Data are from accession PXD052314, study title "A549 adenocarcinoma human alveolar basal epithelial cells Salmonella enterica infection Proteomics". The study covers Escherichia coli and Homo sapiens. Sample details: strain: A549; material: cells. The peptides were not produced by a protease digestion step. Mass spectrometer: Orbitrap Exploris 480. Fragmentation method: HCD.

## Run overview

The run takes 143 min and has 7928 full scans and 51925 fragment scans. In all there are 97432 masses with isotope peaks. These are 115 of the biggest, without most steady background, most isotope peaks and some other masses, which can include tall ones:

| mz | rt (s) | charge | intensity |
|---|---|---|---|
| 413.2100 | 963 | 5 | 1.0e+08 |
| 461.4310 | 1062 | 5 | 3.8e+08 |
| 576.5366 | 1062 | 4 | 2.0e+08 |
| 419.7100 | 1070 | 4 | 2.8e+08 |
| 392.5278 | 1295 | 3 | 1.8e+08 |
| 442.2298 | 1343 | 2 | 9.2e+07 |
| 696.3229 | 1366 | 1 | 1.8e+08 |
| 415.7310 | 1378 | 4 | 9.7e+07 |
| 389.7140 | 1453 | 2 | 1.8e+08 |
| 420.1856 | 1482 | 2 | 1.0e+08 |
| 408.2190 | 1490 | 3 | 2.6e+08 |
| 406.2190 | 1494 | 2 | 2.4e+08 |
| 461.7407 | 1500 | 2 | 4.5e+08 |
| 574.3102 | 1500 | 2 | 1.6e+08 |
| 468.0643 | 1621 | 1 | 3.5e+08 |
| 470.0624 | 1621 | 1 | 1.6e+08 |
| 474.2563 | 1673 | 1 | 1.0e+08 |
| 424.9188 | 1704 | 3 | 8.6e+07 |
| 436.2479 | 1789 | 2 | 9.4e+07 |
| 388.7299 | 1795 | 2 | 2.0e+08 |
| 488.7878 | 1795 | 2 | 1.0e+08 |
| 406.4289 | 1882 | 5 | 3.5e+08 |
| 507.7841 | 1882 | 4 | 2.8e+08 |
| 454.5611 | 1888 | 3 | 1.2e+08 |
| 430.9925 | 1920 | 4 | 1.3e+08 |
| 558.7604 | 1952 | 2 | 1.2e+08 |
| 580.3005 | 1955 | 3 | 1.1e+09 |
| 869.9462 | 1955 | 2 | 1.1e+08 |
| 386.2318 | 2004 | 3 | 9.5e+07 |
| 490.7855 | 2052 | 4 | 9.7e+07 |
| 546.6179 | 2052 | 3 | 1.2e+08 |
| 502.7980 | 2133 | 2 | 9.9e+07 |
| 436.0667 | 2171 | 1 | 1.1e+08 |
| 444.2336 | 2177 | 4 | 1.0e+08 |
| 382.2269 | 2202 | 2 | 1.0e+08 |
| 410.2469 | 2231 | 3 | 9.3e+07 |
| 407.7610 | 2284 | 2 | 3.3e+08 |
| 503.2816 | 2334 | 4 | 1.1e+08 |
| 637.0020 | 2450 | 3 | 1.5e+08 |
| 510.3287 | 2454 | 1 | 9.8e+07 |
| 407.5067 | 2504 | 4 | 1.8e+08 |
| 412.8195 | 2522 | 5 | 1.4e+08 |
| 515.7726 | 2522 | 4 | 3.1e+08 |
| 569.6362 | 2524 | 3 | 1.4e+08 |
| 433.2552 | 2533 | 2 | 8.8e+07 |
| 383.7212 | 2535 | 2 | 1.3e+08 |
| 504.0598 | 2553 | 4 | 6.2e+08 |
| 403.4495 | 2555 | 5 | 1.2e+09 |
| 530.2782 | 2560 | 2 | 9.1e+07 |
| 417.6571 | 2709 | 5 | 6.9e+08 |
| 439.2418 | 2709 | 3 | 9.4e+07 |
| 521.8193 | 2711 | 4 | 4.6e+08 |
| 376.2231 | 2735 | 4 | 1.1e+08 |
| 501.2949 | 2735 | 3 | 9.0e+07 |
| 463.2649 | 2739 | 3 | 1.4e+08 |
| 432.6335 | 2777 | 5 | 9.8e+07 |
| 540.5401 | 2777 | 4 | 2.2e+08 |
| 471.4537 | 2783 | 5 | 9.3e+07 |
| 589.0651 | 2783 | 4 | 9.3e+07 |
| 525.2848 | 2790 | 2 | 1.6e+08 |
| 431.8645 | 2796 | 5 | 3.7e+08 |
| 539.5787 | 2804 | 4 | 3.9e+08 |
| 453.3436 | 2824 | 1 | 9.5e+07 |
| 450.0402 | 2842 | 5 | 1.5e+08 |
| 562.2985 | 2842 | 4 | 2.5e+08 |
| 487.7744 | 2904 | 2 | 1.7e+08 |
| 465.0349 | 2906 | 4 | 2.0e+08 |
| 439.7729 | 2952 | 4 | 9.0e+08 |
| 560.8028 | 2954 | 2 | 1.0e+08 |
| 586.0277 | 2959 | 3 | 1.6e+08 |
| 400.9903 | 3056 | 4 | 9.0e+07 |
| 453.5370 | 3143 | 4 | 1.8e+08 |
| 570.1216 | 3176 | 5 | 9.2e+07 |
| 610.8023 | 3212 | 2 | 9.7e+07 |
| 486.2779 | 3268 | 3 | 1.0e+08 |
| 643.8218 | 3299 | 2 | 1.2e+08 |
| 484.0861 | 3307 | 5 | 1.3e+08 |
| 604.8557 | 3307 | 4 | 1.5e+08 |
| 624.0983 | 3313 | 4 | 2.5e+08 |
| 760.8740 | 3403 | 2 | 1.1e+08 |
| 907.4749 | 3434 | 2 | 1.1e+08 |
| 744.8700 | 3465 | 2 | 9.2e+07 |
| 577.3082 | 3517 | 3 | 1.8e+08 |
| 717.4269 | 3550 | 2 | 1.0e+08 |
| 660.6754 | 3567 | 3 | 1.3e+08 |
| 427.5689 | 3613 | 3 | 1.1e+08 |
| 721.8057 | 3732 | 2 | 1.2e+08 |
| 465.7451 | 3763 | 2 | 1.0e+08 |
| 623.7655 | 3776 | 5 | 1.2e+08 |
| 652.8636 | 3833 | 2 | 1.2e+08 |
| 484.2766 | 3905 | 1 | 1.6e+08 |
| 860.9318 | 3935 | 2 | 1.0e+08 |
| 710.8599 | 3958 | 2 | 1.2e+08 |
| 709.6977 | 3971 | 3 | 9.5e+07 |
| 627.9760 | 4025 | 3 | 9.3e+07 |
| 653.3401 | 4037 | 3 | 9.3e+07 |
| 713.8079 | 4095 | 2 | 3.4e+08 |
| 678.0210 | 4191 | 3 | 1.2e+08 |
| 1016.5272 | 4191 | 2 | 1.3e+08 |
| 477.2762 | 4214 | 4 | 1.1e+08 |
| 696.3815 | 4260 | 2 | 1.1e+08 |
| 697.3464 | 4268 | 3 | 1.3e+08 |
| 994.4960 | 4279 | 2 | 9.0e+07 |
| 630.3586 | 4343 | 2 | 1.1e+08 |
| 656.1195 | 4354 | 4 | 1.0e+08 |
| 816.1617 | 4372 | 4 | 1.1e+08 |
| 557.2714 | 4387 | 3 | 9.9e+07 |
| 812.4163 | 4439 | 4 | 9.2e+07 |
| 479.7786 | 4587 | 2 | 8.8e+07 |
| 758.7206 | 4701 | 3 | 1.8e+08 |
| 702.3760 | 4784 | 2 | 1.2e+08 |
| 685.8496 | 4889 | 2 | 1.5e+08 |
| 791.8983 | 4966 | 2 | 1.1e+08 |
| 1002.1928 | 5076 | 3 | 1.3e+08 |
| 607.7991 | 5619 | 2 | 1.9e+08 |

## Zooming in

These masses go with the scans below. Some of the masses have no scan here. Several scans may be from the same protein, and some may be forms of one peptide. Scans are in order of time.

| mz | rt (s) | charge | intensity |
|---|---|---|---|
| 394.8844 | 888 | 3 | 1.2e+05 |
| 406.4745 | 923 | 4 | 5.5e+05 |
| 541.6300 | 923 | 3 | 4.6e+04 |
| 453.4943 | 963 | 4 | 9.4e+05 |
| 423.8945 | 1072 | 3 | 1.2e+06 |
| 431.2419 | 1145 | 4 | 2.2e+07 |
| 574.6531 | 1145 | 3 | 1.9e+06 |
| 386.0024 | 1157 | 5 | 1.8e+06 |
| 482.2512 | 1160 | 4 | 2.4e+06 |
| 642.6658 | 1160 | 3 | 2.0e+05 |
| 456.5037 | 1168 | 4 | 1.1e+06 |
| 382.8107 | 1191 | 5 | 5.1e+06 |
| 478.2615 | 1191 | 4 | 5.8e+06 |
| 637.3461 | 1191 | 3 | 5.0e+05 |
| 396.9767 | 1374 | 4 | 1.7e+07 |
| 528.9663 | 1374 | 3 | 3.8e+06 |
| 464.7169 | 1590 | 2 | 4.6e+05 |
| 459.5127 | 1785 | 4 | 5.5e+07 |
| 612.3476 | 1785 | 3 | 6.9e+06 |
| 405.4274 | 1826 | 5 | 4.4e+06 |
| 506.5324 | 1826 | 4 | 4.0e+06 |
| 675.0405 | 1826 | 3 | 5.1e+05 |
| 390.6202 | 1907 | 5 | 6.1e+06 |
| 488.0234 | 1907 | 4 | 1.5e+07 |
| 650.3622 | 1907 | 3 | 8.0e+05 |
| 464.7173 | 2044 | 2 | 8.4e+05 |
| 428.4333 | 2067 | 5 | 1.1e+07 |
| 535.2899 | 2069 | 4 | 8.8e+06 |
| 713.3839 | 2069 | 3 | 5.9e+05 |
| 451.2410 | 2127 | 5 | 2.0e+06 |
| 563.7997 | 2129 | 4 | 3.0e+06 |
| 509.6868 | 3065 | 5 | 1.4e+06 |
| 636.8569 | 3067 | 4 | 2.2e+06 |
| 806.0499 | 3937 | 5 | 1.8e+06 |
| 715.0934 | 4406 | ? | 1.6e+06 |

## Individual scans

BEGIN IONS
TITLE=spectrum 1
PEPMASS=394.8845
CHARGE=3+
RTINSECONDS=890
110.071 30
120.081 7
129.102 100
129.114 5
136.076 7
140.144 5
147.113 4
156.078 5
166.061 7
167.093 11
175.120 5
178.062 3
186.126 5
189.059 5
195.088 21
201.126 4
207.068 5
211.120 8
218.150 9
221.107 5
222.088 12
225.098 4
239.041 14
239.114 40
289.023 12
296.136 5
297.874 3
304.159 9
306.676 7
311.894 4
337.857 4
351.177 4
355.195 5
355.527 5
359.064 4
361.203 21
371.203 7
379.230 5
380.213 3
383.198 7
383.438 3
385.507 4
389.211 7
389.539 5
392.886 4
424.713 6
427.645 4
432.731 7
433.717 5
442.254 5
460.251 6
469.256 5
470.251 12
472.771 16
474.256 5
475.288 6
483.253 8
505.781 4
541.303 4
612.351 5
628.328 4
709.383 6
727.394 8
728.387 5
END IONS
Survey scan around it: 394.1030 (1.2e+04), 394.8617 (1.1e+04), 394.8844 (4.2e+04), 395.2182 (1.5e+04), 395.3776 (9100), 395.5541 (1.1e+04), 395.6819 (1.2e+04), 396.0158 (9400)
Assignment: THGKFHGTVKA
Chance of being right: 0.99
Protein: Glyceraldehyde-3-phosphate dehydrogenase (GAPDH, P04406)
Assigned peaks:
imm. H 110.071
imm. F 120.081
y(2)-NH3 201.126
a(2) 211.120
y(2) 218.150
b(2)-H2O 221.107
b(2) 239.114
b(3) 296.136
y(6)(2+) 306.676
y(10)(3+) 361.203
y(7)-H2O(2+) 371.203
y(7)(2+) 380.213
b(7)(2+) 383.198
p-NH3(3+) 389.211
b(8)-H2O(2+) 424.713
b(8)(2+) 433.717
internal HGKF 470.251
y(9)(2+) 472.771
y(5) 475.288
b(9)(2+) 483.253
y(10)(2+) 541.303
y(6) 612.351

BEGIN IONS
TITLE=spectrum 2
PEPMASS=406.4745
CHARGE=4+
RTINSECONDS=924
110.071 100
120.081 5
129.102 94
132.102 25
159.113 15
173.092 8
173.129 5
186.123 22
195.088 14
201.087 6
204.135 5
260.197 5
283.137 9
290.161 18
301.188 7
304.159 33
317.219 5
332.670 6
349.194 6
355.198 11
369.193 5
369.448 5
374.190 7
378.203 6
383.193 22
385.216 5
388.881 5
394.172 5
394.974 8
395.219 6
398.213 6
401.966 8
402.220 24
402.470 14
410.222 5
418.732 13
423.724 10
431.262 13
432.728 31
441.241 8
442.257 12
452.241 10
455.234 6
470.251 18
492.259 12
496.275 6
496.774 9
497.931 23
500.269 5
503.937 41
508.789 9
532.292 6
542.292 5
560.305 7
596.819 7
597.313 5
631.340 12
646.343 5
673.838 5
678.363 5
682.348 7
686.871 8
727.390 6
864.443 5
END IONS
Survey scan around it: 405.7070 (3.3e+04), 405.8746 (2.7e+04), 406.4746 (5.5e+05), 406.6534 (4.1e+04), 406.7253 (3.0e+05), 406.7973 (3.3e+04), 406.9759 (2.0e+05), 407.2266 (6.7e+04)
Assignment: HGKFHGTVKAENGKL
Chance of being right: 0.99
Protein: Glyceraldehyde-3-phosphate dehydrogenase (GAPDH, P04406)
Assigned peaks:
imm. H 110.071
imm. F 120.081
y(1) 132.102
y(3)(2+) 159.113
internal AE-CO 173.092
internal GK 186.123
b(2) 195.088
internal AE 201.087
y(2) 260.197
b(5)(2+) 304.159
y(3) 317.219
b(6)(2+) 332.670
b(10)(3+) 355.198
b(7)-H2O(2+) 374.190
b(7)(2+) 383.193
y(11)(3+) 385.216
b(11)(3+) 398.213
p-NH3(4+) 402.220
p-NH3(4+) isotope 402.470
b(8)-H2O(2+) 423.724
y(4) 431.262
b(8)(2+) 432.728
a(4) 442.257
b(4)-H2O 452.241
b(13)(3+) 455.234
b(4) 470.251
b(9)(2+) 496.774
b(14)(3+) 497.931
y(10)(2+) 508.789
b(10)(2+) 532.292
y(5)-H2O 542.292
y(5) 560.305
b(11)(2+) 596.819
y(6) 631.340
b(13)-NH3(2+) 673.838
b(13)(2+) 682.348
b(8) 864.443

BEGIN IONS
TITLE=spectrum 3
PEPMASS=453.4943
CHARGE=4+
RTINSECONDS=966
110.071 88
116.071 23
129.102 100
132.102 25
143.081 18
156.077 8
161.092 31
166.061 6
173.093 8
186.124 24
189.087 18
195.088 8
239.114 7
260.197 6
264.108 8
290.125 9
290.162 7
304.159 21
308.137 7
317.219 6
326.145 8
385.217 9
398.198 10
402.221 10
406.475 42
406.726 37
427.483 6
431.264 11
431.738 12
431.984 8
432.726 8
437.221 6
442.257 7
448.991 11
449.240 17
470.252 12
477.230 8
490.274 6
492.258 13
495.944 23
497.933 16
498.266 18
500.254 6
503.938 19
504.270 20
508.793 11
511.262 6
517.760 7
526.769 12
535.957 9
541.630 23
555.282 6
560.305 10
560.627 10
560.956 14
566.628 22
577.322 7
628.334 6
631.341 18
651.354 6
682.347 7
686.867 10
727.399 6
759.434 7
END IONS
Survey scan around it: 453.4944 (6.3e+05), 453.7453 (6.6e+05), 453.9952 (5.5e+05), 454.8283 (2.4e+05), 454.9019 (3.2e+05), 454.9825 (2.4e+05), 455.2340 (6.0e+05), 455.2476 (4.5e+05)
Relative to scan 2, the neutral mass is about 188.08 Da heavier. Recurring here: scan 2's y(1), y(2), y(3), y(4), y(5), y(6), y(10)(2+) and y(11)(3+). Shifted by that mass, divided by the ion's charge: that scan's b(5)(2+) to 398.198 (b(7)(2+) here), b(7)(2+) to 477.230 (b(9)(2+) here), b(8)(2+) to 526.769 (b(10)(2+) here), b(14)(3+) to 560.627 (b(16)(3+) here).
Assignment: STHGKFHGTVKAENGKL
Chance of being right: 0.99
Protein: Glyceraldehyde-3-phosphate dehydrogenase (GAPDH, P04406)
Assigned peaks:
imm. H 110.071
y(1) 132.102
a(2) 161.092
internal GK 186.124
b(2) 189.087
internal HG 195.088
internal TH 239.114
y(2) 260.197
b(3)-H2O 308.137
y(3) 317.219
b(3) 326.145
y(11)(3+) 385.217
b(7)(2+) 398.198
y(15)(4+) 406.475
y(15)(4+) isotope 406.726
y(4) 431.264
y(16)(4+) 431.738
p-H2O(4+) 448.991
p-NH3(4+) 449.240
internal HGKF 470.252
b(9)(2+) 477.230
y(14)(3+) 495.944
y(10)(2+) 508.793
b(5) 511.262
b(10)-H2O(2+) 517.760
b(10)(2+) 526.769
y(15)(3+) 541.630
y(5) 560.305
b(16)(3+) 560.627
b(16)(3+) isotope 560.956
y(11)(2+) 577.322
y(6) 631.341
b(13)-NH3(2+) 682.347
y(7) 759.434

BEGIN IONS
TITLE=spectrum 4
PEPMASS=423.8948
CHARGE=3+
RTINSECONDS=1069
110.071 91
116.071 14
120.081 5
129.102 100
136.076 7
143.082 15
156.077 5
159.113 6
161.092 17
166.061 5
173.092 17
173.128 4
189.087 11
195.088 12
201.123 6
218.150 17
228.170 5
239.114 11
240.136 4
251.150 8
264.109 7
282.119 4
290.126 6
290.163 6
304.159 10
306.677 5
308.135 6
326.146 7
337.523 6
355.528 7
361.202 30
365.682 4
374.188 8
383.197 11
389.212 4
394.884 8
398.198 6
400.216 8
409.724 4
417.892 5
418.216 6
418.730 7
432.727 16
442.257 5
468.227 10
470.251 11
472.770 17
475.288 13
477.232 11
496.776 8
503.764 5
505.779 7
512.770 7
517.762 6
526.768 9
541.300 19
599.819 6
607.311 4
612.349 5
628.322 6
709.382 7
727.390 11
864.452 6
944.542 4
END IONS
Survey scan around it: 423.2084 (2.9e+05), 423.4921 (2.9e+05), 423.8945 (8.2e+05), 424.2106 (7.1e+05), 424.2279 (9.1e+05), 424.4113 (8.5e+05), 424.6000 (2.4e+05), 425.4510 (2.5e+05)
Against scan 1, the neutral mass is about 87.03 Da heavier. The peaks in common include that scan's y(2), y(5), y(6), y(6)(2+), y(9)(2+), y(10)(2+) and y(10)(3+). Shifted by that mass, divided by the ion's charge: scan 1's b(2) to 326.146 (b(3) here), b(8)(2+) to 477.232 (b(9)(2+) here), b(9)(2+) to 526.768 (b(10)(2+) here).
Assignment: STHGKFHGTVKA
Chance of being right: 0.99
Protein: Glyceraldehyde-3-phosphate dehydrogenase (GAPDH, P04406)
Assigned peaks:
imm. H 110.071
imm. F 120.081
y(3)(2+) 159.113
a(2) 161.092
b(2) 189.087
y(2)-NH3 201.123
y(2) 218.150
y(6)(2+) 306.677
b(3)-H2O 308.135
b(3) 326.146
y(10)(3+) 361.202
y(11)(3+) 394.884
b(7)(2+) 398.198
p-H2O(3+) 417.892
p-NH3(3+) 418.216
b(9)-H2O(2+) 468.227
internal HGKF 470.251
y(9)(2+) 472.770
y(5) 475.288
b(9)(2+) 477.232
b(10)-H2O(2+) 517.762
b(10)(2+) 526.768
y(10)(2+) 541.300
y(6) 612.349

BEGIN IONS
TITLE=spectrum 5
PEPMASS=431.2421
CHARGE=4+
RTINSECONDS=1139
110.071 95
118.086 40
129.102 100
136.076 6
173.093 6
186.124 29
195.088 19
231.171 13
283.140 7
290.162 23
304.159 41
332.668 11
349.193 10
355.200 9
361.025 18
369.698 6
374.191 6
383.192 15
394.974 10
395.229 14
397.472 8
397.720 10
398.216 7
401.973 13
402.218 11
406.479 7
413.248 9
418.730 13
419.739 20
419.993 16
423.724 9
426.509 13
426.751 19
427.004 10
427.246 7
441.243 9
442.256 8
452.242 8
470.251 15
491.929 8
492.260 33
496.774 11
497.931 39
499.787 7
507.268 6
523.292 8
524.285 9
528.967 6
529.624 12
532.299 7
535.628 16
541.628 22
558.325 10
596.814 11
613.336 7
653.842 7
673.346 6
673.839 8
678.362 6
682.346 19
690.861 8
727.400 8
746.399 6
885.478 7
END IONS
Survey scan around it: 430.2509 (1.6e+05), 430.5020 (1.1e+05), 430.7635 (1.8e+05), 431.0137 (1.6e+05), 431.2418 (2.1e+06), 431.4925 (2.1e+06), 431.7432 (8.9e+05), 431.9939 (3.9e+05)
Against scan 2, the neutral mass is about 99.07 Da heavier. Recurring here: that scan's b(7)(2+), b(9)(2+), b(10)(2+), b(10)(3+), b(11)(2+), b(11)(3+), b(13)(2+) and b(14)(3+). Moved by the same mass, divided by the ion's charge: scan 2's y(1) to 231.171 (y(2) here), y(10)(2+) to 558.325 (y(11)(2+) here).
Assignment: HGKFHGTVKAENGKLV
Chance of being right: 0.99
Protein: Glyceraldehyde-3-phosphate dehydrogenase (GAPDH, P04406)
Assigned peaks:
imm. H 110.071
y(1) 118.086
internal GK 186.124
b(2) 195.088
y(2) 231.171
b(5)(2+) 304.159
b(6)(2+) 332.668
b(10)(3+) 355.200
b(7)-H2O(2+) 374.191
b(7)(2+) 383.192
b(11)(3+) 398.216
internal NGKL 413.248
b(8)-H2O(2+) 423.724
a(4) 442.256
b(4)-H2O 452.242
b(4) 470.251
b(9)(2+) 496.774
b(14)(3+) 497.931
b(10)-H2O(2+) 523.292
y(15)(3+) 528.967
b(10)(2+) 532.299
b(15)(3+) 535.628
y(11)(2+) 558.325
b(11)(2+) 596.814
b(12)(2+) 653.842
b(13)-H2O(2+) 673.346
b(13)-NH3(2+) 673.839
b(13)(2+) 682.346
b(14)(2+) 746.399

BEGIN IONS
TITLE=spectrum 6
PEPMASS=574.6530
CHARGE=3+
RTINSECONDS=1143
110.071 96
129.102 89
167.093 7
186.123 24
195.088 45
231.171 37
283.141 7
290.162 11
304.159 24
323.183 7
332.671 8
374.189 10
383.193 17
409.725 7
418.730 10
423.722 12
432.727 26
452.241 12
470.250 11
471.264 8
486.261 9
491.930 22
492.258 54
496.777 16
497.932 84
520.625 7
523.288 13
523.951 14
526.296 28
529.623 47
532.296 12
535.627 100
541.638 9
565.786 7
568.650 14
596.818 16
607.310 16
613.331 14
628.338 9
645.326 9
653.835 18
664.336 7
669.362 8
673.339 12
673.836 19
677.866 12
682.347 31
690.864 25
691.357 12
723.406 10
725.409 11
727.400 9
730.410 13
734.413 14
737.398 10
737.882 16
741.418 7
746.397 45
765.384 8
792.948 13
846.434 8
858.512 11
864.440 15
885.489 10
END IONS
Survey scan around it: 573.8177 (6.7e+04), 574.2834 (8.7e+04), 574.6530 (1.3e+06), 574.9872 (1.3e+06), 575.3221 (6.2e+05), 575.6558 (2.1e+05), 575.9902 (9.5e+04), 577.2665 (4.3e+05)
The same neutral mass as scan 5, at another charge and at about the same time. The peaks in common include scan 5's b(7)(2+), b(9)(2+), b(10)(2+), b(11)(2+), b(12)(2+), b(13)(2+), b(14)(2+) and y(2).
Assignment: HGKFHGTVKAENGKLV
Chance of being right: 0.99
Protein: Glyceraldehyde-3-phosphate dehydrogenase (GAPDH, P04406)
Assigned peaks:
imm. H 110.071
a(2) 167.093
internal GK 186.123
b(2) 195.088
y(2) 231.171
b(5)(2+) 304.159
b(3) 323.183
b(6)(2+) 332.671
b(7)-H2O(2+) 374.189
b(7)(2+) 383.193
b(8)-H2O(2+) 423.722
b(8)(2+) 432.727
b(4)-H2O 452.241
b(4) 470.250
b(9)(2+) 496.777
b(10)-H2O(2+) 523.288
b(10)(2+) 532.296
p-H2O(3+) 568.650
b(11)(2+) 596.818
b(5) 607.310
b(12)-NH3(2+) 645.326
b(12)(2+) 653.835
b(6) 664.336
b(13)-H2O(2+) 673.339
b(13)-NH3(2+) 673.836
b(13)(2+) 682.347
y(7) 730.410
b(14)-H2O(2+) 737.398
b(14)-NH3(2+) 737.882
b(14)(2+) 746.397
b(7) 765.384
y(15)(2+) 792.948
b(8)-H2O 846.434
y(8) 858.512
b(8) 864.440

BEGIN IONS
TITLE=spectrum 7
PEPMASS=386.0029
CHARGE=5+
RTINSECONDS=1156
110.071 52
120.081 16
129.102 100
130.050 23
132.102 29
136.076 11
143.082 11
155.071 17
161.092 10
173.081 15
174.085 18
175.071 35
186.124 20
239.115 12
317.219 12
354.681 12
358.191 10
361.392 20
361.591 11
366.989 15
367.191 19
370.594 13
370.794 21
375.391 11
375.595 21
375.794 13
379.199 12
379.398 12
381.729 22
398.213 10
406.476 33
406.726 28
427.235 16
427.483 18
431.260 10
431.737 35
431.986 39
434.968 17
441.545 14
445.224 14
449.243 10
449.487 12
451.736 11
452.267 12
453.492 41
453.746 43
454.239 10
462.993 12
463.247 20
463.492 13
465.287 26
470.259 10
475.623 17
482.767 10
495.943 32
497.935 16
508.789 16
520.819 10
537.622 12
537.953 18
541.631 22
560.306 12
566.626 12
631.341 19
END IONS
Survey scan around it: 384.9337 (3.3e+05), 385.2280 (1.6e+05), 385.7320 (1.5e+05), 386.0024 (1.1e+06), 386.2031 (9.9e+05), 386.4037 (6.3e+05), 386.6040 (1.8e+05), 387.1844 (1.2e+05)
Compared with scan 3, the neutral mass is about 115.03 Da heavier. Shared peaks include scan 3's y(1), y(3), y(4), y(5), y(6), y(10)(2+), y(14)(3+) and y(15)(3+).
Assignment: DSTHGKFHGTVKAENGKL
Chance of being right: 0.90
Protein: Glyceraldehyde-3-phosphate dehydrogenase (GAPDH, P04406)
Assigned peaks:
imm. H 110.071
imm. F 120.081
y(1) 132.102
a(2) 175.071
y(3) 317.219
y(4) 431.260
y(14)(3+) 495.943
y(10)(2+) 508.789
y(15)(3+) 541.631
y(5) 560.306
y(6) 631.341

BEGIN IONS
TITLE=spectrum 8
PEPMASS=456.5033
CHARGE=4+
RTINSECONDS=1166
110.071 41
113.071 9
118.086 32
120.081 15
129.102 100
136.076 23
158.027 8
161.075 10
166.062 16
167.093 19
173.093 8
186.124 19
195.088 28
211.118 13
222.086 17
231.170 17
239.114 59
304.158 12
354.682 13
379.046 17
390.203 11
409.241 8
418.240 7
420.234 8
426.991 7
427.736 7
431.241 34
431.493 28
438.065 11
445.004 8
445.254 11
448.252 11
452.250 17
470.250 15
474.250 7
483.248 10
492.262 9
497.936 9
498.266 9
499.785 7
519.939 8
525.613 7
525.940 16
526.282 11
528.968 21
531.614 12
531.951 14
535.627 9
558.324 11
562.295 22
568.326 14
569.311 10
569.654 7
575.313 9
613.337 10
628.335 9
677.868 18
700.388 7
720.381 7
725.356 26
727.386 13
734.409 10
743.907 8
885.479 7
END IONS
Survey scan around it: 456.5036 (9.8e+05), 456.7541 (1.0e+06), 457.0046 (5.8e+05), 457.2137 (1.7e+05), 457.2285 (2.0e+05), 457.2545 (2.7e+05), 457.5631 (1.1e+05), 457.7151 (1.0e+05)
Relative to scan 5, this peptide measures about 101.04 Da heavier. The peaks in common include that scan's y(1), y(2), y(11)(2+) and y(15)(3+). Shifted by that mass, divided by the ion's charge: scan 5's b(5)(2+) to 354.682 (b(6)(2+) here), b(14)(3+) to 531.614 (b(15)(3+) here), b(15)(3+) to 569.311 (b(16)(3+) here).
Assignment: THGKFHGTVKAENGKLV
Chance of being right: 0.90
Protein: Glyceraldehyde-3-phosphate dehydrogenase (GAPDH, P04406)
Assigned peaks:
imm. H 110.071
y(1) 118.086
imm. F 120.081
a(2) 211.118
y(2) 231.170
b(2) 239.114
b(6)(2+) 354.682
y(12)(3+) 418.240
y(16)(4+) 431.241
y(16)(4+) isotope 431.493
p-NH3(4+) 452.250
internal HGKF 470.250
b(9)-H2O(2+) 474.250
b(9)(2+) 483.248
y(15)(3+) 528.968
b(15)(3+) 531.614
b(15)(3+) isotope 531.951
y(11)(2+) 558.324
b(16)(3+) 569.311
y(13)(2+) 700.388

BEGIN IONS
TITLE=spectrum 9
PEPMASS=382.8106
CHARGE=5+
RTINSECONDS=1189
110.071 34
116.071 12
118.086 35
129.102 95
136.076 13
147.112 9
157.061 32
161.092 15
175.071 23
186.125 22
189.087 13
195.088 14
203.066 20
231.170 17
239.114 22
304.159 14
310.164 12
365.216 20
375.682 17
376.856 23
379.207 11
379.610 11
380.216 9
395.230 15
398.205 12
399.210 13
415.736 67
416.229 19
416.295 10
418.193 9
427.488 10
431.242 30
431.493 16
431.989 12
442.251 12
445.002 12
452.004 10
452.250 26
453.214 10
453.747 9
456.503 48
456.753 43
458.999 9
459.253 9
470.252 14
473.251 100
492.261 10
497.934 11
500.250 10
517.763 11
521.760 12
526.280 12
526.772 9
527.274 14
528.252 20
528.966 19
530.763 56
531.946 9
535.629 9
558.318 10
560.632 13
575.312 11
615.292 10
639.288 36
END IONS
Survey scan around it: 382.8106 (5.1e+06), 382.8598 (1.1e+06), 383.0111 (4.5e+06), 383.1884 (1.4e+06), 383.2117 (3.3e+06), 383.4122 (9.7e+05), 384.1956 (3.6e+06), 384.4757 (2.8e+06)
Against scan 8, this peptide measures about 87.03 Da heavier. The peaks in common include that scan's y(1), y(2), y(11)(2+) and y(15)(3+). Shifted by that mass, divided by the ion's charge: scan 8's b(6)(2+) to 398.205 (b(7)(2+) here), b(9)(2+) to 526.772 (b(10)(2+) here), b(15)(3+) to 560.632 (b(16)(3+) here).
Assignment: STHGKFHGTVKAENGKLV
Chance of being right: 0.90
Protein: Glyceraldehyde-3-phosphate dehydrogenase (GAPDH, P04406)
Assigned peaks:
imm. H 110.071
y(1) 118.086
a(2) 161.092
b(2) 189.087
y(2) 231.170
p-H2O(5+) 379.207
b(7)(2+) 398.205
y(4) 416.295
b(8)-NH3(2+) 418.193
b(10)-H2O(2+) 517.763
b(10)(2+) 526.772
y(15)(3+) 528.966
y(11)(2+) 558.318
b(16)(3+) 560.632

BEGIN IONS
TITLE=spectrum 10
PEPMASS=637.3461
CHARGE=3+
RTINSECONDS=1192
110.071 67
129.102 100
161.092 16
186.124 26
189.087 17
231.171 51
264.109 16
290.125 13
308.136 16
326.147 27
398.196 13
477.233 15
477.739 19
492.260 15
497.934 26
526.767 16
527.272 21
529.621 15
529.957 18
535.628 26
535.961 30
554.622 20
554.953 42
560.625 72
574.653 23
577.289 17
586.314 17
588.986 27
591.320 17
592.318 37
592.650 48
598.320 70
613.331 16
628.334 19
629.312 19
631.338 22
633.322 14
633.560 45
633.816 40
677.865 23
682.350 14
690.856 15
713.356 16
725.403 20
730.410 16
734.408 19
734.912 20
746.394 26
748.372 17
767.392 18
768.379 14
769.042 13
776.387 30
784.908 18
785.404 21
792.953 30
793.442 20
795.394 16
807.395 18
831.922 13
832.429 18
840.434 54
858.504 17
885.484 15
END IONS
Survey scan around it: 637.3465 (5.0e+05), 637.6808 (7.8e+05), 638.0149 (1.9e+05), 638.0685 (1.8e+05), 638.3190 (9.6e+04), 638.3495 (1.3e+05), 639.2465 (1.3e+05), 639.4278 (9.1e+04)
The same neutral mass as scan 9, in a different charge state and at about the same time. Shared peaks include that scan's b(2), b(7)(2+), b(10)(2+) and y(2).
Assignment: STHGKFHGTVKAENGKLV
Chance of being right: 0.99
Protein: Glyceraldehyde-3-phosphate dehydrogenase (GAPDH, P04406)
Assigned peaks:
imm. H 110.071
a(2) 161.092
b(2) 189.087
y(2) 231.171
b(3)-H2O 308.136
b(3) 326.147
b(7)(2+) 398.196
b(9)(2+) 477.233
b(10)(2+) 526.767
y(16)(3+) 574.653
p-H2O(3+) 631.338
b(13)(2+) 690.856
y(7) 730.410
a(7) 767.392
b(15)(2+) 776.387
y(15)(2+) 792.953
b(7) 795.394
b(16)-NH3(2+) 831.922
b(16)-NH3(2+) isotope 832.429
b(16)(2+) 840.434
y(8) 858.504

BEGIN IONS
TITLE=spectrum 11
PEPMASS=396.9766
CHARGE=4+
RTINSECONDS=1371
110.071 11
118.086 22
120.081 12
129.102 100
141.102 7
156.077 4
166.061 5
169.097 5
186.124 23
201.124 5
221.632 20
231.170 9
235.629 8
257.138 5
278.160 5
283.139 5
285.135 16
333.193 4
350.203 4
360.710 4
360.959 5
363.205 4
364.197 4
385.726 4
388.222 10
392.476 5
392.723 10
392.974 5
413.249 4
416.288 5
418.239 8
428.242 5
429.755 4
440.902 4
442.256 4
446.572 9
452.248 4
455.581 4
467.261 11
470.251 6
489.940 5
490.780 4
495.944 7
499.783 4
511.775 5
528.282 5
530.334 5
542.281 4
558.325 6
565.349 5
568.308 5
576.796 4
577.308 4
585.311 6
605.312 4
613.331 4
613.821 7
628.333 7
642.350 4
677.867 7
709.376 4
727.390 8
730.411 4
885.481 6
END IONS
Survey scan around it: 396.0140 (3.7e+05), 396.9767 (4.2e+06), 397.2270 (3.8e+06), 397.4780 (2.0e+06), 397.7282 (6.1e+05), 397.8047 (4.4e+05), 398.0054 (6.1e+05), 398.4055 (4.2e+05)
Against scan 6, the neutral mass is about 137.06 Da lighter. The peaks in common include scan 6's y(2) and y(7). Moved by the same mass, divided by the ion's charge: that scan's b(3) to 186.124 (b(2) here), b(4) to 333.193 (b(3) here), b(5) to 470.251 (b(4) here), b(5)(2+) to 235.629 (b(4)(2+) here), b(8) to 727.390 (b(7) here).
Assignment: GKFHGTVKAENGKLV
Chance of being right: 0.99
Protein: Glyceraldehyde-3-phosphate dehydrogenase (GAPDH, P04406)
Assigned peaks:
imm. H 110.071
y(1) 118.086
imm. F 120.081
b(2)-NH3 169.097
b(2) 186.124
internal TV 201.124
y(2) 231.170
b(4)(2+) 235.629
internal FH-CO 257.138
internal FH 285.135
b(3) 333.193
b(7)(2+) 364.197
p-H2O(4+) 392.476
p-NH3(4+) 392.723
p-NH3(4+) isotope 392.974
internal NGKL 413.249
y(4) 416.288
y(12)(3+) 418.239
b(8)(2+) 428.242
y(8)(2+) 429.755
a(4) 442.256
b(13)(3+) 452.248
y(13)(3+) 467.261
b(4) 470.251
b(14)(3+) 489.940
b(10)(2+) 528.282
y(5) 530.334
y(11)(2+) 558.325
b(11)-NH3(2+) 576.796
b(11)(2+) 585.311
b(12)(2+) 613.821
y(6)-NH3 642.350
b(13)(2+) 677.867
b(7)-H2O 709.376
b(7) 727.390
y(7) 730.411

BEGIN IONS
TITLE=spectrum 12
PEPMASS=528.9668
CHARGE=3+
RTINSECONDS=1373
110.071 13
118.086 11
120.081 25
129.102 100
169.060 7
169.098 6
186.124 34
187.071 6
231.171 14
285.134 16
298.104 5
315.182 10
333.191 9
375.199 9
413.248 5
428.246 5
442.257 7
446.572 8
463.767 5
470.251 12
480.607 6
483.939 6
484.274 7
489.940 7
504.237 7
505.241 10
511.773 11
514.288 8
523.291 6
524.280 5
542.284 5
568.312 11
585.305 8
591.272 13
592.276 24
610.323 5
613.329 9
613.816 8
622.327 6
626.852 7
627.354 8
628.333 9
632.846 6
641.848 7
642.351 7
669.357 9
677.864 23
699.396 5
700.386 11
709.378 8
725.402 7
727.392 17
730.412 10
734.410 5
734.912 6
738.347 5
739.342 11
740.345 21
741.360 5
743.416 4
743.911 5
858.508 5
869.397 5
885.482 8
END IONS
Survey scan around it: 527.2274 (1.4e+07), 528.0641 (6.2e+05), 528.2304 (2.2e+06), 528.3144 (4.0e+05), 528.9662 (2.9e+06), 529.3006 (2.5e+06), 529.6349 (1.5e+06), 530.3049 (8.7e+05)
Same neutral mass as scan 11, at another charge and at about the same time. Recurring here: that scan's b(7), b(8)(2+), b(11)(2+), b(12)(2+), b(13)(2+), y(1), y(2) and y(7).
Assignment: GKFHGTVKAENGKLV
Chance of being right: 0.99
Protein: Glyceraldehyde-3-phosphate dehydrogenase (GAPDH, P04406)
Assigned peaks:
imm. H 110.071
y(1) 118.086
imm. F 120.081
b(2)-NH3 169.098
b(2) 186.124
y(2) 231.171
internal FH 285.134
b(3)-H2O 315.182
b(3) 333.191
internal NGKL 413.248
b(8)(2+) 428.246
a(4) 442.257
b(9)(2+) 463.767
b(4) 470.251
p-NH3(3+) 523.291
b(11)(2+) 585.305
b(12)(2+) 613.816
y(12)(2+) 626.852
y(12)(2+) isotope 627.354
b(6) 628.333
y(6)-NH3 642.351
b(13)-NH3(2+) 669.357
b(13)(2+) 677.864
a(7) 699.396
y(13)(2+) 700.386
b(7)-H2O 709.378
b(14)-H2O(2+) 725.402
b(7) 727.392
y(7) 730.412
b(14)(2+) 734.410
b(14)(2+) isotope 734.912
y(8) 858.508

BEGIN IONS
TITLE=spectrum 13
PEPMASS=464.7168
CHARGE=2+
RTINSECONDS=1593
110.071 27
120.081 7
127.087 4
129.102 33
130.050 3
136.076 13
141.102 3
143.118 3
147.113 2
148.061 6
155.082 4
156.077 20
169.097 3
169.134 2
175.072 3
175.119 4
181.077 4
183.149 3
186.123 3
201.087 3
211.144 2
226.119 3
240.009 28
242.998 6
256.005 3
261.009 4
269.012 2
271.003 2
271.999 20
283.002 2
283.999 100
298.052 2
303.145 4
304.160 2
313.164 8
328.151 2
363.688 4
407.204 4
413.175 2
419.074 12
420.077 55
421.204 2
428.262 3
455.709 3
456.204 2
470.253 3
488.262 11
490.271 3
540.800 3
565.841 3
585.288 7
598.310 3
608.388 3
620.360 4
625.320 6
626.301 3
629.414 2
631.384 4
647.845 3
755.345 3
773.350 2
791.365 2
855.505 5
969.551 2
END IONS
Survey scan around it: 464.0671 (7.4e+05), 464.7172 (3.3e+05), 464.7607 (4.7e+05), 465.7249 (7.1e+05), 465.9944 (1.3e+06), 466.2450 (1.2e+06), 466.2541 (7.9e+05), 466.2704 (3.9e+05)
Assignment: DSTHGKFH
Chance of being right: 0.99
Protein: Glyceraldehyde-3-phosphate dehydrogenase (GAPDH, P04406)
Assigned peaks:
imm. H 110.071
imm. F 120.081
y(1) 156.077
a(2) 175.072
y(2) 303.145
y(5)(2+) 313.164
y(6)(2+) 363.688
y(7)(2+) 407.204
p-H2O(2+) 455.709
p-NH3(2+) 456.204
y(4)-H2O 470.253
y(4) 488.262
y(5) 625.320
b(7)-H2O 755.345
b(7) 773.350

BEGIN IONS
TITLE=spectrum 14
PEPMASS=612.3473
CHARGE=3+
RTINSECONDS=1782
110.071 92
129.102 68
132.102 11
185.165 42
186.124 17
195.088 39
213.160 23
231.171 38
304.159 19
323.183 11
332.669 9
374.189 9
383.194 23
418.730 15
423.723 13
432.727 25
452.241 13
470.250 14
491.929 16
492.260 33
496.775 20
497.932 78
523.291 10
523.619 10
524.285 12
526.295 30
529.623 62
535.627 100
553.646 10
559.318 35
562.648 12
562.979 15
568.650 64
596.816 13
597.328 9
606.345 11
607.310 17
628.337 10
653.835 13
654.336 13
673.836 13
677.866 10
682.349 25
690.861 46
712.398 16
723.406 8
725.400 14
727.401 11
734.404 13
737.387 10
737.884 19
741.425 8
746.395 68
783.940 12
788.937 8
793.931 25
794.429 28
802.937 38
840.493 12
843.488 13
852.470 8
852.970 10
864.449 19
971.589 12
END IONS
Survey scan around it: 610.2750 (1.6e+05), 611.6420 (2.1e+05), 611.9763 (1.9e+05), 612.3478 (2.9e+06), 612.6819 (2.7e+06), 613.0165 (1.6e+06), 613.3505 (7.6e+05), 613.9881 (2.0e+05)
Against scan 5, the neutral mass is about 113.08 Da heavier. Recurring here: that scan's b(5)(2+), b(6)(2+), b(7)(2+), b(9)(2+), b(11)(2+), b(12)(2+), b(13)(2+) and b(14)(2+). Moved by the same mass: that scan's y(1) to 231.171 (y(2) here).
Assignment: HGKFHGTVKAENGKLVI
Chance of being right: 0.99
Protein: Glyceraldehyde-3-phosphate dehydrogenase (GAPDH, P04406)
Assigned peaks:
imm. H 110.071
y(1) 132.102
internal GK 186.124
b(2) 195.088
y(2)-H2O 213.160
y(2) 231.171
b(5)(2+) 304.159
b(3) 323.183
b(6)(2+) 332.669
b(7)-H2O(2+) 374.189
b(7)(2+) 383.194
b(8)-H2O(2+) 423.723
b(8)(2+) 432.727
b(4)-H2O 452.241
b(4) 470.250
b(9)(2+) 496.775
b(10)-H2O(2+) 523.291
b(11)(2+) 596.816
p-H2O(3+) 606.345
b(5) 607.310
b(12)(2+) 653.835
b(12)(2+) isotope 654.336
b(13)-NH3(2+) 673.836
b(13)(2+) 682.349
b(14)-H2O(2+) 737.387
b(14)-NH3(2+) 737.884
b(14)(2+) 746.395
b(15)-H2O(2+) 793.931
b(15)-NH3(2+) 794.429
b(15)(2+) 802.937
y(8) 843.488
b(16)(2+) 852.470
b(16)(2+) isotope 852.970
b(8) 864.449
y(9) 971.589

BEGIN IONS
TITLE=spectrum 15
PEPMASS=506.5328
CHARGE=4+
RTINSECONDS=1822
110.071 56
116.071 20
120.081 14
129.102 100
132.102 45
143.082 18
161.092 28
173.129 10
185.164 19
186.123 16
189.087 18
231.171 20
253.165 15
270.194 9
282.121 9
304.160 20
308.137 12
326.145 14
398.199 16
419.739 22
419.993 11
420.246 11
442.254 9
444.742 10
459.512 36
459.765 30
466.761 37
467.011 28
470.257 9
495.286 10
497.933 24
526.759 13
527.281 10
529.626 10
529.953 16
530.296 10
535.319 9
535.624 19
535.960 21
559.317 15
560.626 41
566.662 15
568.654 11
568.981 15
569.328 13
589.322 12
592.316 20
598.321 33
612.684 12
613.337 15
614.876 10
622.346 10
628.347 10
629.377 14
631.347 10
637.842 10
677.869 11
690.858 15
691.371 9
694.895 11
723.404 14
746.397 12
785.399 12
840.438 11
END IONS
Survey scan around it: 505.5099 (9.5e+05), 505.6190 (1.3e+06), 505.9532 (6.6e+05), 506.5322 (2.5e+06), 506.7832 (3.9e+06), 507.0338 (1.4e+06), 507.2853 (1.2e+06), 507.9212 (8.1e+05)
Relative to scan 9, the neutral mass is about 113.09 Da heavier. Recurring here: scan 9's b(2), b(7)(2+), b(10)(2+) and b(16)(3+). Moved by the same mass, divided by the ion's charge: that scan's y(1) to 231.171 (y(2) here), y(11)(2+) to 614.876 (y(12)(2+) here), y(15)(3+) to 566.662 (y(16)(3+) here).
Assignment: STHGKFHGTVKAENGKLVI
Chance of being right: 0.90
Protein: Glyceraldehyde-3-phosphate dehydrogenase (GAPDH, P04406)
Assigned peaks:
imm. H 110.071
imm. F 120.081
y(1) 132.102
a(2) 161.092
b(2) 189.087
y(2) 231.171
b(3)-H2O 308.137
b(3) 326.145
b(7)(2+) 398.199
y(17)(4+) 459.512
y(17)(4+) isotope 459.765
b(10)(2+) 526.759
b(16)(3+) 560.626
y(16)(3+) 566.662
b(17)(3+) 598.321
y(12)(2+) 614.876
b(18)(3+) 631.347
b(13)(2+) 690.858
b(16)(2+) 840.438

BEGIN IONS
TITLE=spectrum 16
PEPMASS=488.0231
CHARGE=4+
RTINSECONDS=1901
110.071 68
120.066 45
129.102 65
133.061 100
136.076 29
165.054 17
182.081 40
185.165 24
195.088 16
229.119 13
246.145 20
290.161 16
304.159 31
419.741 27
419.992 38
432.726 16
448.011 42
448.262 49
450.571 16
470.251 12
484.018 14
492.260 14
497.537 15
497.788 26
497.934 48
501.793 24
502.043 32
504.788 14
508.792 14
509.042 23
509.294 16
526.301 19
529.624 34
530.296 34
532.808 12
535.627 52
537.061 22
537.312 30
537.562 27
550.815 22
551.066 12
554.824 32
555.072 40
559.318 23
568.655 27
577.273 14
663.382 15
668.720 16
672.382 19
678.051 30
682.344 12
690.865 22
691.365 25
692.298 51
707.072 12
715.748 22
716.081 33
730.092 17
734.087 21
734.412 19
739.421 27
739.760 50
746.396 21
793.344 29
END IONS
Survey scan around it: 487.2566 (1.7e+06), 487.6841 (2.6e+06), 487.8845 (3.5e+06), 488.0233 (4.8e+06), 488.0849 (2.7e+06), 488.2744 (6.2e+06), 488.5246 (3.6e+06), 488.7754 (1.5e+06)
Relative to scan 14, this peptide measures about 114.04 Da heavier. Shared peaks include that scan's b(2), b(4), b(5)(2+), b(8)(2+), b(13)(2+) and b(14)(2+). Moved by the same mass: that scan's y(1) to 246.145 (y(2) here).
Assignment: HGKFHGTVKAENGKLVIN
Chance of being right: 0.99
Protein: Glyceraldehyde-3-phosphate dehydrogenase (GAPDH, P04406)
Assigned peaks:
imm. H 110.071
y(1) 133.061
b(2) 195.088
y(2)-NH3 229.119
y(2) 246.145
b(5)(2+) 304.159
b(8)(2+) 432.726
y(13)(3+) 448.262
b(4) 470.251
b(14)(3+) 497.934
b(15)(3+) 535.627
b(16)(3+) 568.655
y(13)-NH3(2+) 663.382
b(13)(2+) 682.344
b(14)(2+) 746.396

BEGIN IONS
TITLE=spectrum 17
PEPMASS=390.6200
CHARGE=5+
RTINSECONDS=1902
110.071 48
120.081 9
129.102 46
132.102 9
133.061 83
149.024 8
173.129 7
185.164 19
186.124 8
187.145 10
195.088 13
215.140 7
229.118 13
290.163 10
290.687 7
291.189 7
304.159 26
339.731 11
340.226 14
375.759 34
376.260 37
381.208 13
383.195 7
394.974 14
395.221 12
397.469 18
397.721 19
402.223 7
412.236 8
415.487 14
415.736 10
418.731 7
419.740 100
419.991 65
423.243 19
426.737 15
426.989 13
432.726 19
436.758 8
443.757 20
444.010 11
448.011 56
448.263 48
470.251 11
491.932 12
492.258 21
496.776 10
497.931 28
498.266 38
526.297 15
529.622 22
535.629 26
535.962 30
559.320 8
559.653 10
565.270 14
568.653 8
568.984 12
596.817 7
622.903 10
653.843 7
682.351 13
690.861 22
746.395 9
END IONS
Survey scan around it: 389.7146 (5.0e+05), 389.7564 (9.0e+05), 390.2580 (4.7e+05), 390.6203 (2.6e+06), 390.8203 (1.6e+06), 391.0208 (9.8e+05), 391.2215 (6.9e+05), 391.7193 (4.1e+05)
The same neutral mass as scan 16, at another charge and at about the same time. The peaks in common include scan 16's b(8)(2+), b(13)(2+), b(14)(2+), b(14)(3+), b(15)(3+), b(16)(3+), y(1) and y(13)(3+).
Assignment: HGKFHGTVKAENGKLVIN
Chance of being right: 0.99
Protein: Glyceraldehyde-3-phosphate dehydrogenase (GAPDH, P04406)
Assigned peaks:
imm. H 110.071
imm. F 120.081
y(1) 133.061
b(2) 195.088
y(2)-NH3 229.118
b(5)(2+) 304.159
b(7)(2+) 383.195
b(8)(2+) 432.726
y(8)(2+) 443.757
y(13)(3+) 448.263
b(4) 470.251
b(9)(2+) 496.776
b(14)(3+) 497.931
b(14)(3+) isotope 498.266
b(15)(3+) 535.629
b(15)(3+) isotope 535.962
b(16)(3+) 568.653
b(16)(3+) isotope 568.984
b(11)(2+) 596.817
b(12)(2+) 653.843
b(13)(2+) 682.351
b(14)(2+) 746.395

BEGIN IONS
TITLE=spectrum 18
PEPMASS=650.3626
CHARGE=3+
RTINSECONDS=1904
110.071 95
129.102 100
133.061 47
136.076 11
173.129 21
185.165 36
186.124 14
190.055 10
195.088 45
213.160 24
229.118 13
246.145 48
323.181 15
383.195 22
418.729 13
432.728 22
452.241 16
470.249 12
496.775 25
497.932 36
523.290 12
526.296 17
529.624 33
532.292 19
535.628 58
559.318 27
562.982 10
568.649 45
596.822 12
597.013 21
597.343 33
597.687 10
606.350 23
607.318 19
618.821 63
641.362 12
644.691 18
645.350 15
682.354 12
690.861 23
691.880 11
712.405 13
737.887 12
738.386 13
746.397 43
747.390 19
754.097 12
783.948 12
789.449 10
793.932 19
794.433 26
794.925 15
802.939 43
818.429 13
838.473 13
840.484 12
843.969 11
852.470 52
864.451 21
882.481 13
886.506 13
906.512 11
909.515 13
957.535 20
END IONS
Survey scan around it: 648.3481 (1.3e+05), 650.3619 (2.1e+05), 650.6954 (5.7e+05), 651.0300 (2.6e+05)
Same neutral mass as scan 17, at another charge and at about the same time. Shared peaks include scan 17's b(4), b(7)(2+), b(8)(2+), b(9)(2+), b(11)(2+), b(13)(2+), b(14)(2+) and y(1).
Assignment: HGKFHGTVKAENGKLVIN
Chance of being right: 0.99
Protein: Glyceraldehyde-3-phosphate dehydrogenase (GAPDH, P04406)
Assigned peaks:
imm. H 110.071
y(1) 133.061
internal LV-CO 185.165
internal GK 186.124
b(2) 195.088
internal LV 213.160
y(2)-NH3 229.118
y(2) 246.145
b(3) 323.181
b(7)(2+) 383.195
b(8)(2+) 432.728
b(4)-H2O 452.241
b(4) 470.249
b(9)(2+) 496.775
b(10)-H2O(2+) 523.290
b(10)(2+) 532.292
b(11)(2+) 596.822
b(5) 607.318
p-NH3(3+) 644.691
b(13)(2+) 682.354
b(14)-NH3(2+) 737.887
b(14)-NH3(2+) isotope 738.386
b(14)(2+) 746.397
b(15)-H2O(2+) 793.932
b(15)-NH3(2+) 794.433
b(15)(2+) 802.939
b(16)-NH3(2+) 843.969
b(16)(2+) 852.470
b(8) 864.451
y(8) 886.506
y(17)(2+) 906.512
y(9) 957.535

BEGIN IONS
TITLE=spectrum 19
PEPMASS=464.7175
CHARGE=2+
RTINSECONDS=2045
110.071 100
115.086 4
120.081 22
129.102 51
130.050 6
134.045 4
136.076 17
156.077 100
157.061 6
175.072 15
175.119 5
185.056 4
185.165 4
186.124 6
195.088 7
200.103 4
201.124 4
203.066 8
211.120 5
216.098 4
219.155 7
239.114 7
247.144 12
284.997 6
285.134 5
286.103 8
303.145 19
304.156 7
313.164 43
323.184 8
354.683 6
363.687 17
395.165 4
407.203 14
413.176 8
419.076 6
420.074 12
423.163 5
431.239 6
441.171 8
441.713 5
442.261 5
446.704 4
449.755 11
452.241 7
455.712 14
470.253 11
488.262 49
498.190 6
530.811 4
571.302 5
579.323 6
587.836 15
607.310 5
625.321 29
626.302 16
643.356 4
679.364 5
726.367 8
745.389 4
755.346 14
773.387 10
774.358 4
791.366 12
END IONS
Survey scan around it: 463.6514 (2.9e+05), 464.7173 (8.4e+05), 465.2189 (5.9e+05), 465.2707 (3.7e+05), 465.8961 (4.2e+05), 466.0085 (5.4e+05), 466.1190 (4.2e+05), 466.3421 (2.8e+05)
The same precursor as scan 13, but 8 min later. Shared peaks include scan 13's y(1), y(2), y(4), y(5), y(5)(2+), y(6)(2+) and y(7)(2+).
Assignment: DSTHGKFH
Chance of being right: 0.99
Protein: Glyceraldehyde-3-phosphate dehydrogenase (GAPDH, P04406)
Assigned peaks:
imm. H 110.071
imm. F 120.081
y(1) 156.077
a(2) 175.072
b(2)-H2O 185.056
internal GK 186.124
internal HG 195.088
b(2) 203.066
internal TH-CO 211.120
internal TH 239.114
y(2)-H2O 285.134
b(3)-H2O 286.103
y(2) 303.145
y(5)(2+) 313.164
internal HGK 323.184
y(6)-H2O(2+) 354.683
y(6)(2+) 363.687
y(7)(2+) 407.203
a(4) 413.176
b(4)-H2O 423.163
y(3) 431.239
b(4) 441.171
p-H2O(2+) 455.712
y(4)-H2O 470.253
y(4) 488.262
b(5) 498.190
y(5) 625.321
y(6) 726.367
b(7)-H2O 755.346

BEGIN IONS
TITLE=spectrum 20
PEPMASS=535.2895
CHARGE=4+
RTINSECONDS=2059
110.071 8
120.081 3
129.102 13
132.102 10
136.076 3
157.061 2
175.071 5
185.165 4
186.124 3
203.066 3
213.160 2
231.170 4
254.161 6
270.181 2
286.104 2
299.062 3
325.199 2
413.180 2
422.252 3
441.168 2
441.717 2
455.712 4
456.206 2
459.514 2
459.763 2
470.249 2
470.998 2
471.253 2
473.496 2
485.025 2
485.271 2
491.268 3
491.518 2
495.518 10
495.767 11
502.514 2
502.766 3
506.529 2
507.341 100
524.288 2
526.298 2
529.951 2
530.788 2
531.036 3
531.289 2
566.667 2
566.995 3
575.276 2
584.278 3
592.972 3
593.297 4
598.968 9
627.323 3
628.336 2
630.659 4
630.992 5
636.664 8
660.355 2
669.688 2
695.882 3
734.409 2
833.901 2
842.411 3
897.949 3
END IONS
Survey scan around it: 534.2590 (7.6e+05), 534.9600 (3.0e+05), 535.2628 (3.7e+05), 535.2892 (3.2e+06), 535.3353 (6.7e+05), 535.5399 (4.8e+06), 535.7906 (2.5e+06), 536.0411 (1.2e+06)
Compared with scan 15, this peptide measures about 115.03 Da heavier. The peaks in common include that scan's y(1), y(2), y(16)(3+) and y(17)(4+). Shifted by that mass, divided by the ion's charge: scan 15's b(7)(2+) to 455.712 (b(8)(2+) here), b(10)(2+) to 584.278 (b(11)(2+) here), b(16)(2+) to 897.949 (b(17)(2+) here), b(16)(3+) to 598.968 (b(17)(3+) here), b(17)(3+) to 636.664 (b(18)(3+) here).
Assignment: DSTHGKFHGTVKAENGKLVI
Chance of being right: 0.90
Protein: Glyceraldehyde-3-phosphate dehydrogenase (GAPDH, P04406)
Assigned peaks:
imm. H 110.071
imm. F 120.081
y(1) 132.102
a(2) 175.071
b(2) 203.066
y(2)-H2O 213.160
y(2) 231.170
b(3)-H2O 286.104
y(8)(2+) 422.252
b(8)(2+) 455.712
y(17)(4+) 459.514
y(17)(4+) isotope 459.763
internal HGKF 470.249
y(19)(4+) 506.529
p-H2O(4+) 530.788
p-NH3(4+) 531.036
p-NH3(4+) isotope 531.289
y(16)(3+) 566.667
b(11)-H2O(2+) 575.276
b(11)(2+) 584.278
b(17)(3+) 598.968
b(18)(3+) 636.664
b(19)(3+) 669.688
b(16)(2+) 833.901
b(17)(2+) 897.949

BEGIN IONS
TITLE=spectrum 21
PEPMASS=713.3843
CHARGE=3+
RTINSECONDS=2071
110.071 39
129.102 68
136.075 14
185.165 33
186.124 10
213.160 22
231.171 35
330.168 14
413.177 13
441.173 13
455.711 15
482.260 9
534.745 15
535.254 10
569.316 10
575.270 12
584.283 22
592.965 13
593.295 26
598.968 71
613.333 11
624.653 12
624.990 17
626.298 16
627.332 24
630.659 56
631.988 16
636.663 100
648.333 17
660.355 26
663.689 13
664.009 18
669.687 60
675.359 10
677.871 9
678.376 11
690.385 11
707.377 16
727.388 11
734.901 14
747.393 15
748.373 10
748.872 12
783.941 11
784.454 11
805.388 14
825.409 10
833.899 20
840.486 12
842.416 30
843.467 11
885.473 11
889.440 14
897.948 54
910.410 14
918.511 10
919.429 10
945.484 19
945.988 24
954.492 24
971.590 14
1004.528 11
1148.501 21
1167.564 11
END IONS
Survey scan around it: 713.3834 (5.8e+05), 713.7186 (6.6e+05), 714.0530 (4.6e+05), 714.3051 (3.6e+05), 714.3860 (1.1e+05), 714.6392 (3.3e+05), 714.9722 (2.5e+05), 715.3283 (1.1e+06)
Same neutral mass as scan 20, in a different charge state and at about the same time. The peaks in common include scan 20's b(8)(2+), b(11)(2+), b(16)(2+), b(17)(2+) and y(2).
Assignment: DSTHGKFHGTVKAENGKLVI
Chance of being right: 0.99
Protein: Glyceraldehyde-3-phosphate dehydrogenase (GAPDH, P04406)
Assigned peaks:
imm. H 110.071
y(2)-H2O 213.160
y(2) 231.171
a(4) 413.177
b(4) 441.173
b(8)(2+) 455.711
b(10)(2+) 534.745
b(11)-H2O(2+) 575.270
b(11)(2+) 584.283
b(6) 626.298
b(12)(2+) 648.333
p-H2O(3+) 707.377
b(14)(2+) 748.373
b(14)(2+) isotope 748.872
b(15)(2+) 805.388
b(16)(2+) 833.899
y(16)-H2O(2+) 840.486
b(17)-NH3(2+) 889.440
b(17)(2+) 897.948
b(8) 910.410
b(18)-H2O(2+) 945.484
b(18)-NH3(2+) 945.988
b(18)(2+) 954.492
y(9) 971.590
b(11) 1167.564

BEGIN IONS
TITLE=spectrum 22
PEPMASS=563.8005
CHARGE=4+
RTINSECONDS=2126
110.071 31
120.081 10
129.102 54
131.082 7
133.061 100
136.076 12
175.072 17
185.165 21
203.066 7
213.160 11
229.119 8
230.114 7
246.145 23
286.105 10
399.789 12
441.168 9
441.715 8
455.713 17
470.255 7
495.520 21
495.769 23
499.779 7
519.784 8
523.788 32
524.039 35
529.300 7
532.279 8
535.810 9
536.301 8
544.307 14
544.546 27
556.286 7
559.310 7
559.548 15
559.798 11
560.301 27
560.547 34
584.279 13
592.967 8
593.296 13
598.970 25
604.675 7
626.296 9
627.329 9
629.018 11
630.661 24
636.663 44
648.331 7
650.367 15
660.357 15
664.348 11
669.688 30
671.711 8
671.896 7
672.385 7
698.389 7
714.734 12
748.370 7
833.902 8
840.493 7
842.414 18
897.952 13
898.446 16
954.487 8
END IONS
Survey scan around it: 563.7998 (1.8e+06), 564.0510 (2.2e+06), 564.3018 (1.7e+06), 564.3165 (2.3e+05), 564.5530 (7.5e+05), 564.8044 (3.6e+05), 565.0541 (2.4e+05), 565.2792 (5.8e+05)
Against scan 21, the neutral mass is about 114.04 Da heavier. Shared peaks include scan 21's b(6), b(8)(2+), b(11)(2+), b(12)(2+), b(14)(2+), b(16)(2+), b(17)(2+) and b(18)(2+).
Assignment: DSTHGKFHGTVKAENGKLVIN
Chance of being right: 0.99
Protein: Glyceraldehyde-3-phosphate dehydrogenase (GAPDH, P04406)
Assigned peaks:
imm. H 110.071
imm. F 120.081
y(1) 133.061
a(2) 175.072
internal LV-CO 185.165
b(2) 203.066
internal LV 213.160
y(2)-NH3 229.119
y(2) 246.145
b(3)-H2O 286.105
b(4) 441.168
b(8)(2+) 455.713
internal HGKF 470.255
p-NH3(4+) 559.548
p-NH3(4+) isotope 559.798
b(11)(2+) 584.279
b(17)(3+) 598.970
y(17)(3+) 604.675
b(6) 626.296
b(18)(3+) 636.663
b(12)(2+) 648.331
y(18)(3+) 650.367
b(19)(3+) 669.688
y(13)(2+) 671.896
b(14)(2+) 748.370
b(16)(2+) 833.902
b(17)(2+) 897.952
b(17)(2+) isotope 898.446
b(18)(2+) 954.487

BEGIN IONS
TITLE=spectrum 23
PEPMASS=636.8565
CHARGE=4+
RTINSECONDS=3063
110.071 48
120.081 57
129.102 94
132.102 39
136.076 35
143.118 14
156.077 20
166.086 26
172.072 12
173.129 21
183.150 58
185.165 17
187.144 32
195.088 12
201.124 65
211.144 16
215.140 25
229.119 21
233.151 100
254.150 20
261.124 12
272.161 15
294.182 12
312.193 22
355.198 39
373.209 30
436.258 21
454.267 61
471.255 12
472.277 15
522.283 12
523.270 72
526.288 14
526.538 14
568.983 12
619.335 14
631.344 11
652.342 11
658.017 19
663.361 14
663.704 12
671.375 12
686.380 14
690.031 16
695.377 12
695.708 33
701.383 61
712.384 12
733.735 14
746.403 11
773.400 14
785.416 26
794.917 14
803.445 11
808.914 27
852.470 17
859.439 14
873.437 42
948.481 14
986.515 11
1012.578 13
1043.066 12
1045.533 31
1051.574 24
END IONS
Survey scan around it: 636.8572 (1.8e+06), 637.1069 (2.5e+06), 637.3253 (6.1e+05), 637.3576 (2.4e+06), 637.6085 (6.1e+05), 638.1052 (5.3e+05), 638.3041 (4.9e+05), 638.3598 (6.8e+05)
Relative to scan 18, this peptide measures about 595.33 Da heavier. The peaks in common include that scan's b(2), b(14)(2+) and b(16)(2+).
Assignment: HGKFHGTVKAENGKLVINGNPITI
Chance of being right: 0.90
Protein: Glyceraldehyde-3-phosphate dehydrogenase (GAPDH, P04406)
Assigned peaks:
imm. H 110.071
imm. F 120.081
y(1) 132.102
b(2) 195.088
y(2)-H2O 215.140
y(2) 233.151
internal PIT-H2O 294.182
internal PIT 312.193
b(10)(3+) 355.198
b(19)(3+) 663.361
b(20)(3+) 701.383
b(21)(3+) 733.735
b(14)(2+) 746.403
b(16)(2+) 852.470
b(20)-NH3(2+) 1043.066
b(20)(2+) 1051.574

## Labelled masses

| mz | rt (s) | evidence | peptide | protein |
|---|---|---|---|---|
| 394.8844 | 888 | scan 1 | THGKFHGTVKA | GAPDH |
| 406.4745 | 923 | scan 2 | HGKFHGTVKAENGKL | GAPDH |
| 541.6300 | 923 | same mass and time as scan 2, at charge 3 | HGKFHGTVKAENGKL | GAPDH |
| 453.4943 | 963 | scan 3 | STHGKFHGTVKAENGKL | GAPDH |
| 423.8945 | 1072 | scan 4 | STHGKFHGTVKA | GAPDH |
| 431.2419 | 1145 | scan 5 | HGKFHGTVKAENGKLV | GAPDH |
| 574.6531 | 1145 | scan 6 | HGKFHGTVKAENGKLV | GAPDH |
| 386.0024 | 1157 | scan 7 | DSTHGKFHGTVKAENGKL | GAPDH |
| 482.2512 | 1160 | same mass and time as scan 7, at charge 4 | DSTHGKFHGTVKAENGKL | GAPDH |
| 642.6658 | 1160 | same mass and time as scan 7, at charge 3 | DSTHGKFHGTVKAENGKL | GAPDH |
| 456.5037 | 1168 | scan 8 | THGKFHGTVKAENGKLV | GAPDH |
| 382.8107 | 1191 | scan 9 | STHGKFHGTVKAENGKLV | GAPDH |
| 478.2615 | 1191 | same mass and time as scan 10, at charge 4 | STHGKFHGTVKAENGKLV | GAPDH |
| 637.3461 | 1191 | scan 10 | STHGKFHGTVKAENGKLV | GAPDH |
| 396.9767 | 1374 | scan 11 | GKFHGTVKAENGKLV | GAPDH |
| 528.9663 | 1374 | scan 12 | GKFHGTVKAENGKLV | GAPDH |
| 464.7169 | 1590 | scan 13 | DSTHGKFH | GAPDH |
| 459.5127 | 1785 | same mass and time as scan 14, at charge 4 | HGKFHGTVKAENGKLVI | GAPDH |
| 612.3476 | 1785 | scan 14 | HGKFHGTVKAENGKLVI | GAPDH |
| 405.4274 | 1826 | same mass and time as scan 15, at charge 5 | STHGKFHGTVKAENGKLVI | GAPDH |
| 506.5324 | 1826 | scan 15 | STHGKFHGTVKAENGKLVI | GAPDH |
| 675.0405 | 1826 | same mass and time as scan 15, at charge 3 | STHGKFHGTVKAENGKLVI | GAPDH |
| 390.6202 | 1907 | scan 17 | HGKFHGTVKAENGKLVIN | GAPDH |
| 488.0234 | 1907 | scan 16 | HGKFHGTVKAENGKLVIN | GAPDH |
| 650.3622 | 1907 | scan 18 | HGKFHGTVKAENGKLVIN | GAPDH |
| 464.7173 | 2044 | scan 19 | DSTHGKFH | GAPDH |
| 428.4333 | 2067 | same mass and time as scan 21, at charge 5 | DSTHGKFHGTVKAENGKLVI | GAPDH |
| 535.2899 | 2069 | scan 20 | DSTHGKFHGTVKAENGKLVI | GAPDH |
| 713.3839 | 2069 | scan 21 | DSTHGKFHGTVKAENGKLVI | GAPDH |
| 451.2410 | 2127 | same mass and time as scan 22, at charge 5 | DSTHGKFHGTVKAENGKLVIN | GAPDH |
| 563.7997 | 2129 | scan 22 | DSTHGKFHGTVKAENGKLVIN | GAPDH |
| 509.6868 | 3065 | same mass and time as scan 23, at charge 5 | HGKFHGTVKAENGKLVINGNPITI | GAPDH |
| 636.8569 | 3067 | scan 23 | HGKFHGTVKAENGKLVINGNPITI | GAPDH |
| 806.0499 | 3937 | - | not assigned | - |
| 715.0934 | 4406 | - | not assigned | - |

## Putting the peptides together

- Scans 1, 2, 3, 4, 5, 6, 7, 8, 9, 10, 11, 12, 13, 14, 15, 16, 17, 18, 19, 20, 21, 22 and 23: 16 peptides of Glyceraldehyde-3-phosphate dehydrogenase (GAPDH, P04406). These scans cover residues 50-76 of its 335 residues.